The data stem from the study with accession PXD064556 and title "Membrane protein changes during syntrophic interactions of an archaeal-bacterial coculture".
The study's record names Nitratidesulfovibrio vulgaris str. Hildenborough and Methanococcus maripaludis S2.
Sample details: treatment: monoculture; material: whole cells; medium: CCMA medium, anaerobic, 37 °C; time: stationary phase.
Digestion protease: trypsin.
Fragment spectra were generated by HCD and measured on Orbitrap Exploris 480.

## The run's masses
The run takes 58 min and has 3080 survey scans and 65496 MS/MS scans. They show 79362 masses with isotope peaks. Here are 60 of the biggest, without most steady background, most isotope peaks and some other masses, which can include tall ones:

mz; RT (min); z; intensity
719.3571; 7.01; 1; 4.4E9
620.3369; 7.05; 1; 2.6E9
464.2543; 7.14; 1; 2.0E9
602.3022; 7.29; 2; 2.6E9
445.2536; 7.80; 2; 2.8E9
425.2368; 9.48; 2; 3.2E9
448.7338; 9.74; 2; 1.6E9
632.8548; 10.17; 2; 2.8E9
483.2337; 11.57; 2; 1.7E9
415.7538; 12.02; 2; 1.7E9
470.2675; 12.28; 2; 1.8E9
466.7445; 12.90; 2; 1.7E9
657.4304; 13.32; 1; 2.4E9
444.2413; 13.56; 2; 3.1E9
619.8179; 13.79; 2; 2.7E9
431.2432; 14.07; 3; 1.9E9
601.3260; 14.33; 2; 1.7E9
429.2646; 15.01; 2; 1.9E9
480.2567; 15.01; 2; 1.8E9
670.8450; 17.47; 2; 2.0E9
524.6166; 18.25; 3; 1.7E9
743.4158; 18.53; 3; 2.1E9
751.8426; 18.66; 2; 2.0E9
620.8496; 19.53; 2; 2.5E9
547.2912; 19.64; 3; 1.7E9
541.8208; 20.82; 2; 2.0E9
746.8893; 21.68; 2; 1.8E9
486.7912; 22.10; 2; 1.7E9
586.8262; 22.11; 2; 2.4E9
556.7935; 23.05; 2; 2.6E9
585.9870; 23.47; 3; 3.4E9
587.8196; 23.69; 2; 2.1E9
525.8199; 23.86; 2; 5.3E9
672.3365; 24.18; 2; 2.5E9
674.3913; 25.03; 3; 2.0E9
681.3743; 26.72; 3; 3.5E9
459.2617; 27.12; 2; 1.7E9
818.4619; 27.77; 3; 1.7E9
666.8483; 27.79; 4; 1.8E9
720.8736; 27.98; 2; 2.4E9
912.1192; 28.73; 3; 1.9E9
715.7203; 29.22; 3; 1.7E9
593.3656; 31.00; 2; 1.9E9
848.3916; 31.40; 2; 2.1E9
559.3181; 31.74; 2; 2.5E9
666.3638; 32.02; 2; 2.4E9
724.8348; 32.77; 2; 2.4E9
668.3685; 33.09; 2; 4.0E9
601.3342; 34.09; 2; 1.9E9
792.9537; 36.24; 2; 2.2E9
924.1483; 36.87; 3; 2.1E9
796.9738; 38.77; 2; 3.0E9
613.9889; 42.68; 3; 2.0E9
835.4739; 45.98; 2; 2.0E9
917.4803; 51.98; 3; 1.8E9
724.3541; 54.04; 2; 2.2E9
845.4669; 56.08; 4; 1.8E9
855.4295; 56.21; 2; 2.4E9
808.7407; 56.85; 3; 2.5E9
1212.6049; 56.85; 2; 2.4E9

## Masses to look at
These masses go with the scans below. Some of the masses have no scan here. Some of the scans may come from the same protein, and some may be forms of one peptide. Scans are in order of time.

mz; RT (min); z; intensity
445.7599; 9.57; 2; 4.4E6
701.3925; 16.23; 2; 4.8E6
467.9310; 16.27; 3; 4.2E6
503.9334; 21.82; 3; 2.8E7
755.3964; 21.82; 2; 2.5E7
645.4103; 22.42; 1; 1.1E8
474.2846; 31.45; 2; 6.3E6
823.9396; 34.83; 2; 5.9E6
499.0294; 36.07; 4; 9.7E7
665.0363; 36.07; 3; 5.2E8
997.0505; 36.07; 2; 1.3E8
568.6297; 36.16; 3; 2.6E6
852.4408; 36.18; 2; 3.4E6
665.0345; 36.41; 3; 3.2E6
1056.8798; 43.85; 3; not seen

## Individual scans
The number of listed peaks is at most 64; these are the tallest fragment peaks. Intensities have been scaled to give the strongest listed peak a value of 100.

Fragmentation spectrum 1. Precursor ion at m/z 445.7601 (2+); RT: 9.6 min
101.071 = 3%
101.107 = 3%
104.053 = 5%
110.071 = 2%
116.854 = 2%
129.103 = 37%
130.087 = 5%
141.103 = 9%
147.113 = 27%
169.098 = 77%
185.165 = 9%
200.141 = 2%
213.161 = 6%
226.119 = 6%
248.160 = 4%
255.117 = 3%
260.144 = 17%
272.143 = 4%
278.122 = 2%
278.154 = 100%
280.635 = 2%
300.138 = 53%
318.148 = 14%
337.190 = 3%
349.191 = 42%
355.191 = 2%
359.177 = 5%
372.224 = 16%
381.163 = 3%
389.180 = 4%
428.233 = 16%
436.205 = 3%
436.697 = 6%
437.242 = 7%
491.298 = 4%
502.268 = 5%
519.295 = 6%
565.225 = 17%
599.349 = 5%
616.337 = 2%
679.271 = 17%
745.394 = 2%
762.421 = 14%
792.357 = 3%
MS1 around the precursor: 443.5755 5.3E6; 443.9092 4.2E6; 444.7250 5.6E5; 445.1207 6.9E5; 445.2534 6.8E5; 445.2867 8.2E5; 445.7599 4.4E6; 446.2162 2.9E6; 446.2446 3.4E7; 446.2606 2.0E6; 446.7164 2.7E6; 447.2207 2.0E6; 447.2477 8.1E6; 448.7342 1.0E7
Putative peptide: KYNIPQK
Conf.: strong
Alternative assignments: -
Explained peaks: y(1) (147.113), y(3) (372.224), y(5) (599.349), y(6) (762.421), b(4) (519.295), b(5) (616.337), y(1)-H2O (129.103), y(1)-NH3 (130.087), y(3)-NH3 (355.191), y(6)-NH3 (745.394), b(3)-NH3 (389.180), b(4)-NH3 (502.268), a(1) (101.107), a(4) (491.298), parent-NH3++ (437.242), imm. Q (101.071)

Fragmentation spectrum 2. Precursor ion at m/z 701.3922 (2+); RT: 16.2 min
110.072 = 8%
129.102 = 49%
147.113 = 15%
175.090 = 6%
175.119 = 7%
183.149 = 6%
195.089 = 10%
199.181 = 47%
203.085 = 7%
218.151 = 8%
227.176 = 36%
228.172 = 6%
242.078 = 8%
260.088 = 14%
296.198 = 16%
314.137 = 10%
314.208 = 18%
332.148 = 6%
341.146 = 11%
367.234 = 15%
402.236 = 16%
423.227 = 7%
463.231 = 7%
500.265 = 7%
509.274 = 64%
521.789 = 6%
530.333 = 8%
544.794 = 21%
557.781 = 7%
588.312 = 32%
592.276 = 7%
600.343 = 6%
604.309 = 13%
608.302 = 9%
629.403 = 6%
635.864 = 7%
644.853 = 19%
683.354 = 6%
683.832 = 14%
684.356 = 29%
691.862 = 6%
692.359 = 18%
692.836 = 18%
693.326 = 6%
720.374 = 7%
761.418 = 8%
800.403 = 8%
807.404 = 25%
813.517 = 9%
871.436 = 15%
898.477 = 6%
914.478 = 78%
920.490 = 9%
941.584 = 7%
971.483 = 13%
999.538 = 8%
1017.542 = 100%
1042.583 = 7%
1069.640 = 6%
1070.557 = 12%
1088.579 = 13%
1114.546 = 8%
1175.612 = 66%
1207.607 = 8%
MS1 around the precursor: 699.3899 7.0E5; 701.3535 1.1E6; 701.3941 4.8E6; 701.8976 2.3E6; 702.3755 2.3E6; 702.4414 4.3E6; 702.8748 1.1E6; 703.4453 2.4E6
Putative peptide: ILSAPISKENMAK
Conf.: very strong
Alternative assignments: -
Explained peaks: y(1) (147.113), y(2) (218.151), y(4) (463.231), y(5) (592.276), y(6) (720.374), y(7) (807.404), y(8) (920.490), y(9) (1017.542), y(9)++ (509.274), y(10) (1088.579), y(10)++ (544.794), y(11) (1175.612), y(11)++ (588.312), y(12)++ (644.853), b(2) (227.176), b(3) (314.208), y(1)-H2O (129.102), y(9)-H2O (999.538), y(9)-H2O++ (500.265), b(3)-H2O (296.198), b(4)-H2O (367.234), a(2) (199.181)
Another precursor seems to contribute: MAEGAQLAVKPSAK, charge 2, m/z 700.88; its peaks: b(2) (203.085), y(4) (402.236), y(5) (530.333), y(6) (629.403), y(8) (813.517), b(9) (871.436), y(9) (941.584), y(11) (1069.640)

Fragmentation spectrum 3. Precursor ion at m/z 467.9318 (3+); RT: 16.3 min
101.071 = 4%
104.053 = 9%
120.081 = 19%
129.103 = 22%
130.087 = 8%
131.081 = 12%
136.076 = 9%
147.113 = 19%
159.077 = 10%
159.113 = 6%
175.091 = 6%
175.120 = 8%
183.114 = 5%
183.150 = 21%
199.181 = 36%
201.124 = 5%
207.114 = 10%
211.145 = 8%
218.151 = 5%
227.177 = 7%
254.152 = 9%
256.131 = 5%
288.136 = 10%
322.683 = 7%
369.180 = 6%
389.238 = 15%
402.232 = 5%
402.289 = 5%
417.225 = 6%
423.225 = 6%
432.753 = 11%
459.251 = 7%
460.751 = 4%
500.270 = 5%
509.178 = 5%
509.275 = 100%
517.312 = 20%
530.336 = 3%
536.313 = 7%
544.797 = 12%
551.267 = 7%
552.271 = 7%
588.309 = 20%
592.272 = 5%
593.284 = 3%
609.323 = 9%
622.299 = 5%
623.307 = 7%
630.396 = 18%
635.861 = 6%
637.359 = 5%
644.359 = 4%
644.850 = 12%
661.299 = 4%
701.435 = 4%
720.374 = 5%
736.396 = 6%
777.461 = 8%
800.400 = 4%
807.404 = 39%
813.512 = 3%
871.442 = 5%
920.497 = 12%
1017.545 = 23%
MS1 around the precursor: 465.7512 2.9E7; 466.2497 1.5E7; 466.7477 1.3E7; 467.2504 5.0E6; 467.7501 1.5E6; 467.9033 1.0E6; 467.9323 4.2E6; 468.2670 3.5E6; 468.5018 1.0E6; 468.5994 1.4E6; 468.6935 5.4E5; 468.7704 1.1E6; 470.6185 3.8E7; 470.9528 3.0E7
The same neutral mass as scan 2, at another charge and at about the same time. Shared peaks include that scan's y(6), y(7), y(8), y(9), y(9)++, y(10)++, y(11)++ and y(12)++.
Putative peptide: ILSAPISKENMAK
Conf.: very strong
Alternative assignments: -
Explained peaks: y(1) (147.113), y(2) (218.151), y(5) (592.272), y(6) (720.374), y(7) (807.404), y(8) (920.497), y(8)++ (460.751), y(9) (1017.545), y(9)++ (509.275), y(10)++ (544.797), y(11)++ (588.309), y(12)++ (644.850), b(2) (227.177), y(1)-H2O (129.103), y(1)-NH3 (130.087), y(2)-NH3 (201.124), y(9)-H2O++ (500.270), a(2) (199.181), internal SA-CO (131.081), internal SA (159.077), internal PI-CO (183.150), internal PI (211.145), internal SAP (256.131), imm. M (104.053)

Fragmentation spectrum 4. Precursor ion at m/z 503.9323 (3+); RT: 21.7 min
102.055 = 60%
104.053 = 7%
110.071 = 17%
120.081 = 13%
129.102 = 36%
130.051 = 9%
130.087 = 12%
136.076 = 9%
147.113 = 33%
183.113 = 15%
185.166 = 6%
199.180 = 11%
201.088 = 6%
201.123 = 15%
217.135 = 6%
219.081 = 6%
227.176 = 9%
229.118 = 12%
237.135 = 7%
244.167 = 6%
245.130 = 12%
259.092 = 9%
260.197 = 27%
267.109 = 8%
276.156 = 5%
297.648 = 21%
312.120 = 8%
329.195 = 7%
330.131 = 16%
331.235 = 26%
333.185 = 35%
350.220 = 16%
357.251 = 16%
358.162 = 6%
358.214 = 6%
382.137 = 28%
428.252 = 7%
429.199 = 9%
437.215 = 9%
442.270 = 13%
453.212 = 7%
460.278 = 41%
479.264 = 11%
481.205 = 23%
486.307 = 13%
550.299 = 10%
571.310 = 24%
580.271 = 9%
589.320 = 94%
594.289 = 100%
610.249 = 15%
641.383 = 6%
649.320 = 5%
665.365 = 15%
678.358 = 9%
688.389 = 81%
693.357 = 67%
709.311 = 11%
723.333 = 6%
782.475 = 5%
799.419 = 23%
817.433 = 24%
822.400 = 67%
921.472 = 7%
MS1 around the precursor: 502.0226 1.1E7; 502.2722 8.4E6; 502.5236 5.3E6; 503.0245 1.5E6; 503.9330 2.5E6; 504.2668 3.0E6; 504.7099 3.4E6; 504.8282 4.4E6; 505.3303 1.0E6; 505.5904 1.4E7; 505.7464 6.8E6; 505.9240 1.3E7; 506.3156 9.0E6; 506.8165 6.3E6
Putative peptide: IVHEDVEVEEALK
Conf.: very strong
Alternative assignments: -
Explained peaks: y(1) (147.113), y(2) (260.197), y(3) (331.235), y(4) (460.278), y(5) (589.320), y(6) (688.389), y(7) (817.433), y(11)++ (649.320), b(3) (350.220), b(4) (479.264), b(5) (594.289), b(5)++ (297.648), b(6) (693.357), b(7) (822.400), b(8) (921.472), y(1)-H2O (129.102), y(1)-NH3 (130.087), y(4)-H2O (442.270), y(5)-H2O (571.310), y(7)-H2O (799.419), a(2) (185.166), a(6) (665.365), internal EA (201.088), internal VE-CO (201.123), internal VE (229.118), internal VH (237.135), internal EE (259.092), internal HE (267.109), internal EEA-H2O (312.120), internal EEA (330.131), internal EVE (358.162), internal HED (382.137), internal VEEA (429.199), internal VHED (481.205), imm. E (102.055), imm. H (110.071)

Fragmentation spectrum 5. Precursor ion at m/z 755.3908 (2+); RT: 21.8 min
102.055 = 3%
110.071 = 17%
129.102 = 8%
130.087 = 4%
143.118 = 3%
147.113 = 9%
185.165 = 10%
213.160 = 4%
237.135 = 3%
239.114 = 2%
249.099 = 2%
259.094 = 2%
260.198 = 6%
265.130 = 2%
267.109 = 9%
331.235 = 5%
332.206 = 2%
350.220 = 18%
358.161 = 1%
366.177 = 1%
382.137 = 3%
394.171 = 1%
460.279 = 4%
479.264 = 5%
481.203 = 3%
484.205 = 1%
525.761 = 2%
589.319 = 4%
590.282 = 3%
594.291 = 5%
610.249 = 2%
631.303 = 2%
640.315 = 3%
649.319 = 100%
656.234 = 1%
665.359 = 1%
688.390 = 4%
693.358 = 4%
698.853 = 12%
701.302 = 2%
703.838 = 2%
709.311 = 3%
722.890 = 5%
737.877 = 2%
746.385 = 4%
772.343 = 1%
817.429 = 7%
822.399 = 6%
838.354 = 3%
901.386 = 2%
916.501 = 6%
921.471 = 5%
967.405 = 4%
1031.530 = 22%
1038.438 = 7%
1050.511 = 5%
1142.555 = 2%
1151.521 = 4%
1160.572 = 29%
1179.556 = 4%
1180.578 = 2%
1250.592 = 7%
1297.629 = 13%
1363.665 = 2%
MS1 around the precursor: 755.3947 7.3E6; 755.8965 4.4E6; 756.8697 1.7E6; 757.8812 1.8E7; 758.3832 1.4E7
The same neutral mass as scan 4, in a different charge state and at about the same time. Shared peaks include scan 4's y(1), y(2), y(3), y(4), y(5), y(6), y(7) and y(11)++.
Putative peptide: IVHEDVEVEEALK
Conf.: strong
Alternative assignments: -
Explained peaks: y(1) (147.113), y(2) (260.198), y(3) (331.235), y(4) (460.279), y(5) (589.319), y(6) (688.390), y(7) (817.429), y(8) (916.501), y(9) (1031.530), y(10) (1160.572), y(11) (1297.629), y(11)++ (649.319), y(12)++ (698.853), b(2) (213.160), b(3) (350.220), b(4) (479.264), b(5) (594.291), b(6) (693.358), b(7) (822.399), b(8) (921.471), b(9) (1050.511), b(9)++ (525.761), b(10) (1179.556), b(10)++ (590.282), b(11) (1250.592), y(1)-H2O (129.102), y(1)-NH3 (130.087), y(10)-H2O (1142.555), y(11)-H2O++ (640.315), b(3)-H2O (332.206), a(2) (185.165), a(6) (665.359), parent-H2O++ (746.385), internal VH (237.135), internal HE-CO (239.114), internal HE-H2O (249.099), internal EE (259.094), internal HE (267.109), internal EVE (358.161), internal VHE (366.177), internal HED (382.137), internal VHED (481.203), imm. E (102.055), imm. H (110.071)

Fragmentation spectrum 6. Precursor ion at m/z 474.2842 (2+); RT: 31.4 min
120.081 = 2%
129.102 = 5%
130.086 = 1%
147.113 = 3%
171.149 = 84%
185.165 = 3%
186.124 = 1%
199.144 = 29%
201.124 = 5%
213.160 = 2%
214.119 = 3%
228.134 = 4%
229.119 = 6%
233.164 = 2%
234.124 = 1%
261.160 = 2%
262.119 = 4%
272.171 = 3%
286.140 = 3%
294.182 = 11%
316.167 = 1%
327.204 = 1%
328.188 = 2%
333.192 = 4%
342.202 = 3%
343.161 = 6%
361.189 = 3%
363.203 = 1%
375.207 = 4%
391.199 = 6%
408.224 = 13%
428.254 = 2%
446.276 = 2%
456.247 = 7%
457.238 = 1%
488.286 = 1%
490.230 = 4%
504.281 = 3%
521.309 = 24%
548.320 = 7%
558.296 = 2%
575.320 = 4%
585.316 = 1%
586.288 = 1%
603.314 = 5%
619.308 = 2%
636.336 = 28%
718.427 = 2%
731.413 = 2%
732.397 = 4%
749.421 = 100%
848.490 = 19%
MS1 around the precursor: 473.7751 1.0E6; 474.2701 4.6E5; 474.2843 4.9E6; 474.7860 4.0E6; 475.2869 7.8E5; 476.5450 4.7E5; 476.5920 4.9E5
Putative peptide: VVLDLNFK
Conf.: very strong
Alternative assignments: -
Explained peaks: y(1) (147.113), y(2) (294.182), y(3) (408.224), y(4) (521.309), y(4)++ (261.160), y(5) (636.336), y(6) (749.421), y(7) (848.490), b(2) (199.144), y(1)-H2O (129.102), y(1)-NH3 (130.086), y(3)-NH3 (391.199), y(4)-NH3 (504.281), y(5)-NH3 (619.308), y(6)-H2O (731.413), y(6)-NH3 (732.397), a(2) (171.149), internal VL-CO (185.165), internal LD-CO (201.124), internal VL (213.160), internal LN (228.134), internal LD (229.119), internal NF-CO (234.124), internal NF (262.119), internal VLD (328.188), internal LDL (342.202), internal DLN (343.161), internal LDLN (456.247), internal DLNF (490.230), imm. F (120.081)

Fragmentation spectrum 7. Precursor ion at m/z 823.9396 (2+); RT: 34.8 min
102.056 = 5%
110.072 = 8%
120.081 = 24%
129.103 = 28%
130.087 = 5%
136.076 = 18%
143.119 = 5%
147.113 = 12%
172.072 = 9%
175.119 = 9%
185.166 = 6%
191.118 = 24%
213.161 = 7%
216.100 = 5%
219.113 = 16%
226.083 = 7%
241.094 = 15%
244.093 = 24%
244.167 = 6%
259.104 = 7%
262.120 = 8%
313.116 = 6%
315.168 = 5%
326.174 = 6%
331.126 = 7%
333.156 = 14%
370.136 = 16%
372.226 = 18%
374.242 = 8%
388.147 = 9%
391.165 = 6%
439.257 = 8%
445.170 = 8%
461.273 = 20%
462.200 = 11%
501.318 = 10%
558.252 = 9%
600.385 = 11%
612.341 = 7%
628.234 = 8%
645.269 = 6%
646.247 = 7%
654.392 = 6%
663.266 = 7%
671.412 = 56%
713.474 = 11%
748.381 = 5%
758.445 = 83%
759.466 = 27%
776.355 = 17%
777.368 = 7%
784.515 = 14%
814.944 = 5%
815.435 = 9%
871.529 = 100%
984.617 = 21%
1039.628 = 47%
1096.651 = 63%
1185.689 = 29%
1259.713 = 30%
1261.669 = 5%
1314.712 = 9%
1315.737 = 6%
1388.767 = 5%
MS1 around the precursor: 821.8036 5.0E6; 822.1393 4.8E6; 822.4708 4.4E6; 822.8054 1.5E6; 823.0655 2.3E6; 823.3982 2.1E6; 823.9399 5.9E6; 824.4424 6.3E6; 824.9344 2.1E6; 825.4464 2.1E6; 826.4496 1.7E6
Putative peptide: AFNESNIISPLSNLK
Conf.: strong
Alternative assignments: -
Explained peaks: y(1) (147.113), y(3) (374.242), y(4) (461.273), y(6) (671.412), y(7) (758.445), y(8) (871.529), y(9) (984.617), y(11) (1185.689), y(12) (1314.712), b(2) (219.113), b(3) (333.156), b(4) (462.200), b(6) (663.266), b(7) (776.355), y(1)-H2O (129.103), y(1)-NH3 (130.087), y(6)-NH3 (654.392), b(4)-NH3 (445.170), b(6)-H2O (645.269), b(6)-NH3 (646.247), a(2) (191.118), parent-H2O++ (814.944), parent-NH3++ (815.435), internal NE-CO (216.100), internal NE-H2O (226.083), internal NE (244.093), internal FN (262.120), internal NES-H2O (313.116), internal SNI (315.168), internal NES (331.126), internal FNE (391.165), imm. E (102.056), imm. F (120.081)
Another precursor seems to contribute: NGSEYGPASAIVNIVR, charge 2, m/z 823.93; its peaks: b(2) (172.072), y(1) (175.119), b(3) (259.104), b(4) (388.147), y(4) (501.318), y(5) (600.385), y(6) (713.474), y(10) (1039.628), y(11) (1096.651), y(12) (1259.713), y(13) (1388.767)

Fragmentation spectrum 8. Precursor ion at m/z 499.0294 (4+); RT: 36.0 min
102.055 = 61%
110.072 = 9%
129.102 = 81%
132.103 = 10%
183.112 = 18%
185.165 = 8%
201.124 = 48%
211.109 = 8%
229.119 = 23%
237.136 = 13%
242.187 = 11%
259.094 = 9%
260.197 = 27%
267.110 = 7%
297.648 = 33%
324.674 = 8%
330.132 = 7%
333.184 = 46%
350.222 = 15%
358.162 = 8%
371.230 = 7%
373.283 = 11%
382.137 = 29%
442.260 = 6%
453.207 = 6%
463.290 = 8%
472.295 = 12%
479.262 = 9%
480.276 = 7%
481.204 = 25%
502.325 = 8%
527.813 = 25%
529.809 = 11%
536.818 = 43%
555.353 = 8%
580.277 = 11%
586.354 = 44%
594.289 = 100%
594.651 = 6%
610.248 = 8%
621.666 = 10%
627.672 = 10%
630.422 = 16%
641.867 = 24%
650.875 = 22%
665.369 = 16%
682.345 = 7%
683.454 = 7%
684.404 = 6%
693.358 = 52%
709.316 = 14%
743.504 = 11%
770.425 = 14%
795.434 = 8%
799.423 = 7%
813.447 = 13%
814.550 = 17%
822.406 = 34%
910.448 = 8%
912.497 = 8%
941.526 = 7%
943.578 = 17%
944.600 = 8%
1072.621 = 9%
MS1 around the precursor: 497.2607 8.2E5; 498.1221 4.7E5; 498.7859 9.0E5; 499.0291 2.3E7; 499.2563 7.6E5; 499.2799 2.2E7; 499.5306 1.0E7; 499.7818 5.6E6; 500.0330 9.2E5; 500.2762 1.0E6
Compared with scan 4, the neutral mass is about 483.31 Da heavier. Shared peaks include that scan's b(3), b(4), b(5), b(5)++, b(6) and b(7). Moved by the same mass: scan 4's y(1) to 630.422 (y(5) here), y(2) to 743.504 (y(6) here), y(3) to 814.550 (y(7) here), y(4) to 943.578 (y(8) here), y(5) to 1072.621 (y(9) here).
Putative peptide: IVHEDVEVEEALKEIKI
Conf.: very strong
Alternative assignments: -
Explained peaks: y(1) (132.103), y(2) (260.197), y(3) (373.283), y(4) (502.325), y(5) (630.422), y(6) (743.504), y(7) (814.550), y(8) (943.578), y(8)++ (472.295), y(9) (1072.621), y(9)++ (536.818), y(10)++ (586.354), y(11)++ (650.875), b(3) (350.222), b(4) (479.262), b(5) (594.289), b(5)++ (297.648), b(6) (693.358), b(7) (822.406), b(12)++ (682.345), y(2)-H2O (242.187), y(8)-H2O++ (463.290), y(9)-H2O++ (527.813), y(11)-H2O++ (641.867), y(14)-H2O++ (813.447), a(2) (185.165), a(6) (665.369), internal VE-CO (201.124), internal VE-H2O (211.109), internal VE (229.119), internal VH (237.136), internal EE (259.094), internal HE (267.110), internal EEA (330.132), internal EVE (358.162), internal LKE (371.230), internal HED (382.137), internal VHED (481.204), imm. E (102.055), imm. H (110.072)

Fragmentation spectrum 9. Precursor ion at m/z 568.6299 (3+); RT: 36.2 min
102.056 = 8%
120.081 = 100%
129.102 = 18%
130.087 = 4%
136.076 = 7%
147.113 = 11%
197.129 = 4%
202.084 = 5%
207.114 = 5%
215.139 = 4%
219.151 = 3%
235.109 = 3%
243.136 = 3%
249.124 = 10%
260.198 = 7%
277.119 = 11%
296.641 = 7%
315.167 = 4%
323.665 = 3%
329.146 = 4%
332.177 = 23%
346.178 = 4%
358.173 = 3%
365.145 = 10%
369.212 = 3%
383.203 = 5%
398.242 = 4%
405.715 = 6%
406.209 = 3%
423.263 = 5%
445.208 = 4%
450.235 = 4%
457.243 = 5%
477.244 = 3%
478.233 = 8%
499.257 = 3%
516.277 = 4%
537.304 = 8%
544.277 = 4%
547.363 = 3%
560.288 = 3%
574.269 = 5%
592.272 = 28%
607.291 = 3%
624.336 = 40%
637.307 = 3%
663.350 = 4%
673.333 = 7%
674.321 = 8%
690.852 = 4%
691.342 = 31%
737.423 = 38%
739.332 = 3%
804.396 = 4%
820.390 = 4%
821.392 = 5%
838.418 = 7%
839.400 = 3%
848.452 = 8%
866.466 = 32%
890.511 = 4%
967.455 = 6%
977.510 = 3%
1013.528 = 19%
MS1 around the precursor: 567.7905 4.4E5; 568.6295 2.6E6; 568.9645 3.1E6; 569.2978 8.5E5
Putative peptide: FSKNDVFELSNYLK
Conf.: very strong
Alternative assignments: -
Explained peaks: y(1) (147.113), y(2) (260.198), y(3) (423.263), y(4) (537.304), y(5) (624.336), y(6) (737.423), y(6)++ (369.212), y(7) (866.466), y(8) (1013.528), b(2) (235.109), b(4) (477.244), b(5) (592.272), b(5)++ (296.641), b(6) (691.342), b(6)++ (346.178), b(7) (838.418), b(8) (967.455), y(1)-H2O (129.102), y(1)-NH3 (130.087), y(7)-H2O (848.452), b(5)-H2O (574.269), b(6)-H2O (673.333), b(6)-NH3 (674.321), b(7)-H2O (820.390), b(7)-NH3 (821.392), a(2) (207.114), a(6) (663.350), internal SN (202.084), internal EL-CO (215.139), internal EL (243.136), internal FE-CO (249.124), internal FE (277.119), internal LSN (315.167), internal NDV (329.146), internal KND (358.173), internal SNY (365.145), internal SKND (445.208), internal KNDV (457.243), internal LSNY (478.233), imm. E (102.056), imm. F (120.081), imm. Y (136.076)

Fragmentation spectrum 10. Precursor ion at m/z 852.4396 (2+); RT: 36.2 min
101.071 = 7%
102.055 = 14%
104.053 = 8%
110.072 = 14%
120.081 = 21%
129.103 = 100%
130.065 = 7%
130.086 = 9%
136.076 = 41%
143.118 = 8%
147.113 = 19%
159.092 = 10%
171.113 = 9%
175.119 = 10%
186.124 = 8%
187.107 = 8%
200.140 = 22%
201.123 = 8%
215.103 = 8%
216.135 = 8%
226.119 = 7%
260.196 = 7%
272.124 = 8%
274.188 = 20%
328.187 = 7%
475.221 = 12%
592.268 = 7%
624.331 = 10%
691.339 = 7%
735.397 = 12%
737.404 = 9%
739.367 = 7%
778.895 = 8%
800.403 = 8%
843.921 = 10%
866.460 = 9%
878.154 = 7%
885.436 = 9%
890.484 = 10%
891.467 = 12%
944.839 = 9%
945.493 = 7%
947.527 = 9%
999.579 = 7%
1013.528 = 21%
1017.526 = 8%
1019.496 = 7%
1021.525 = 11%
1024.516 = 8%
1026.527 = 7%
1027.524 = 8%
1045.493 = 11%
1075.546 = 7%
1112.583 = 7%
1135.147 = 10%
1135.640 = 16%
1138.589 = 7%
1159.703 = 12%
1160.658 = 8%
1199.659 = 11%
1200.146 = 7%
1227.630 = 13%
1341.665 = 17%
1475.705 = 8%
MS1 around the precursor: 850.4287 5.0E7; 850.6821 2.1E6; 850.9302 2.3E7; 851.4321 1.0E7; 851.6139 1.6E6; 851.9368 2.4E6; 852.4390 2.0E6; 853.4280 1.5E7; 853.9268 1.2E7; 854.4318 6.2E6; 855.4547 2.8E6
The same neutral mass as scan 9, at another charge and at about the same time. The peaks in common include that scan's b(5), b(6), y(1), y(2), y(5), y(7) and y(8).
Putative peptide: FSKNDVFELSNYLK
Conf.: very strong
Alternative assignments: -
Explained peaks: y(1) (147.113), y(2) (260.196), y(5) (624.331), y(7) (866.460), y(8) (1013.528), y(9) (1112.583), y(10) (1227.630), y(11) (1341.665), y(12)++ (735.397), y(13)++ (778.895), b(5) (592.268), b(6) (691.339), y(1)-H2O (129.103), y(1)-NH3 (130.086), b(8)-H2O++ (475.221), parent-NH3++ (843.921), imm. E (102.055), imm. F (120.081), imm. Y (136.076)

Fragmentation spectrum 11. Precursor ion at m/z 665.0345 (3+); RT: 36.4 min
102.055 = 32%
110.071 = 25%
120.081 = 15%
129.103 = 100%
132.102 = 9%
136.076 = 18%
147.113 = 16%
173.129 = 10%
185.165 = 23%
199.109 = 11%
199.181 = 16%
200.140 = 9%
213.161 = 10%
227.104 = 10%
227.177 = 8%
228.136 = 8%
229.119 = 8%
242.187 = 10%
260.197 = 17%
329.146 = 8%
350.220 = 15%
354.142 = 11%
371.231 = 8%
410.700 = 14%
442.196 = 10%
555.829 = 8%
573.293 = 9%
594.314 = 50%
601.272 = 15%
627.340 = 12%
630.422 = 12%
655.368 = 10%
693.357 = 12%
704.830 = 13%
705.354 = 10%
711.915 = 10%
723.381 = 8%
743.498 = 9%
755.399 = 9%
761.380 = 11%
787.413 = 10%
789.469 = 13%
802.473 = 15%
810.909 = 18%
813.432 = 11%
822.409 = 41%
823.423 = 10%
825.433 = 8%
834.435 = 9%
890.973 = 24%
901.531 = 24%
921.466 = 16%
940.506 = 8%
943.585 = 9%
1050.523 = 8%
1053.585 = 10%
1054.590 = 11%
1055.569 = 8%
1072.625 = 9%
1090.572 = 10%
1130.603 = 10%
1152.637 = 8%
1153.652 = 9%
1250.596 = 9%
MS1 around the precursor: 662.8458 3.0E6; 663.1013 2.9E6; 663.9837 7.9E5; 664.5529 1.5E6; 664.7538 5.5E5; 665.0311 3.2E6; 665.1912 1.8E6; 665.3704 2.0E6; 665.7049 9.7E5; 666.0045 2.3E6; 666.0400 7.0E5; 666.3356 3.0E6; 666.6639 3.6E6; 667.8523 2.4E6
Same neutral mass as scan 8, in a different charge state and at about the same time. Recurring here: scan 8's b(6), b(7), y(1), y(2), y(5), y(6), y(8) and y(9).
Putative peptide: IVHEDVEVEEALKEIKI
Conf.: very strong
Alternative assignments: -
Explained peaks: y(1) (132.102), y(2) (260.197), y(5) (630.422), y(6) (743.498), y(8) (943.585), y(9) (1072.625), y(15)++ (890.973), y(15)+++ (594.314), y(16)++ (940.506), y(16)+++ (627.340), b(2) (213.161), b(3) (350.220), b(6) (693.357), b(7) (822.409), b(8) (921.466), b(9) (1050.523), b(11) (1250.596), b(14)++ (810.909), y(2)-H2O (242.187), y(14)-H2O++ (813.432), a(2) (185.165), internal LKE (371.231), imm. E (102.055), imm. H (110.071)

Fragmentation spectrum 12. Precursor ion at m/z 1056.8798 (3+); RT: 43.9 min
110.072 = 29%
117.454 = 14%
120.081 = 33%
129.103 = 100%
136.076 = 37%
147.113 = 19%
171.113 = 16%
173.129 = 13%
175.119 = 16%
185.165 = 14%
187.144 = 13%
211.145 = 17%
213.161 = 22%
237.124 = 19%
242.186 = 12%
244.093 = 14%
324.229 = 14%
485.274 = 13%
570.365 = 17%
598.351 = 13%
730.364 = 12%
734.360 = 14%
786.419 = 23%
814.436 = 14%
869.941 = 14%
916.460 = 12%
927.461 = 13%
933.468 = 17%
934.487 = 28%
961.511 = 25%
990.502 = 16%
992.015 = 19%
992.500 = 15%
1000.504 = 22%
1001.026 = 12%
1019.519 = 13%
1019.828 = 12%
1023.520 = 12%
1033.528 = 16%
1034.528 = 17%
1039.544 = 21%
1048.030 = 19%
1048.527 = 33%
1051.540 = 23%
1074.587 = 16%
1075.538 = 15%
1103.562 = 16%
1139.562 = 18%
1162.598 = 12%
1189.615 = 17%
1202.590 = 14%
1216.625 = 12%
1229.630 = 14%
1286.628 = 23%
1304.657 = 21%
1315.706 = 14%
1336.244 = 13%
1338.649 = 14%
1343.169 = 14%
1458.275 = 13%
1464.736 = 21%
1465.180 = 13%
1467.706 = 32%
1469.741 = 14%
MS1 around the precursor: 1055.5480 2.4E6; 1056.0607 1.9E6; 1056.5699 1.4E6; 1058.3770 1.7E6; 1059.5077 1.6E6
Putative peptide: IKNELNYDIIVDGTIYDDIFEDRPGIK
Conf.: very strong
Alternative assignments: -
Explained peaks: y(1) (147.113), y(5) (570.365), y(7) (814.436), y(8) (961.511), y(9) (1074.587), y(10) (1189.615), y(11) (1304.657), y(12) (1467.706), y(12)++ (734.360), y(15)++ (869.941), y(16)++ (927.461), y(18)++ (1033.528), b(2) (242.186), b(4) (485.274), b(5) (598.351), b(8) (990.502), b(9) (1103.562), b(11) (1315.706), b(18)++ (1048.030), y(1)-H2O (129.103), y(11)-H2O (1286.628), b(13)-H2O (1469.741), imm. F (120.081), imm. Y (136.076), b(18)++ iso1 (1048.527)

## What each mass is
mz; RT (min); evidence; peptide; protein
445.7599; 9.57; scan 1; KYNIPQK; NAD/GMP synthase domain-containing protein (Q6LXV7)
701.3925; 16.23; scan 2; ILSAPISKENMAK; NAD/GMP synthase domain-containing protein (Q6LXV7)
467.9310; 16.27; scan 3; ILSAPISKENMAK; NAD/GMP synthase domain-containing protein (Q6LXV7)
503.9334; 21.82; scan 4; IVHEDVEVEEALK; aroA'
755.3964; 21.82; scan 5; IVHEDVEVEEALK; aroA'
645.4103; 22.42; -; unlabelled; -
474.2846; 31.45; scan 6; VVLDLNFK; NAD/GMP synthase domain-containing protein (Q6LXV7)
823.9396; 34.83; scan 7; AFNESNIISPLSNLK; NAD/GMP synthase domain-containing protein (Q6LXV7)
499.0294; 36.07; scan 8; IVHEDVEVEEALKEIKI; aroA'
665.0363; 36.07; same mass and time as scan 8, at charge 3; IVHEDVEVEEALKEIKI; aroA'
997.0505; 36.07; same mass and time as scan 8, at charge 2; IVHEDVEVEEALKEIKI; aroA'
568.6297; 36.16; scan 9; FSKNDVFELSNYLK; NAD/GMP synthase domain-containing protein (Q6LXV7)
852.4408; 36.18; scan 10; FSKNDVFELSNYLK; NAD/GMP synthase domain-containing protein (Q6LXV7)
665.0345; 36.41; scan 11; IVHEDVEVEEALKEIKI; aroA'
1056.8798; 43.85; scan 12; IKNELNYDIIVDGTIYDDIFEDRPGIK; NAD/GMP synthase domain-containing protein (Q6LXV7)

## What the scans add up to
- Scans 1, 2, 3, 6, 7, 9, 10 and 12: 6 peptides of NAD/GMP synthase domain-containing protein (MMP1239, Q6LXV7). These scans cover residues 71-77, 110-165, 179-191 and 251-258 of its 258 residues.
- Scans 4, 5, 8 and 11: 2 peptides of 2-amino-3,7-dideoxy-D-threo-hept-6-ulosonate synthase (aroA', Q6LZE3). These scans cover residues 256-272 of its 272 residues.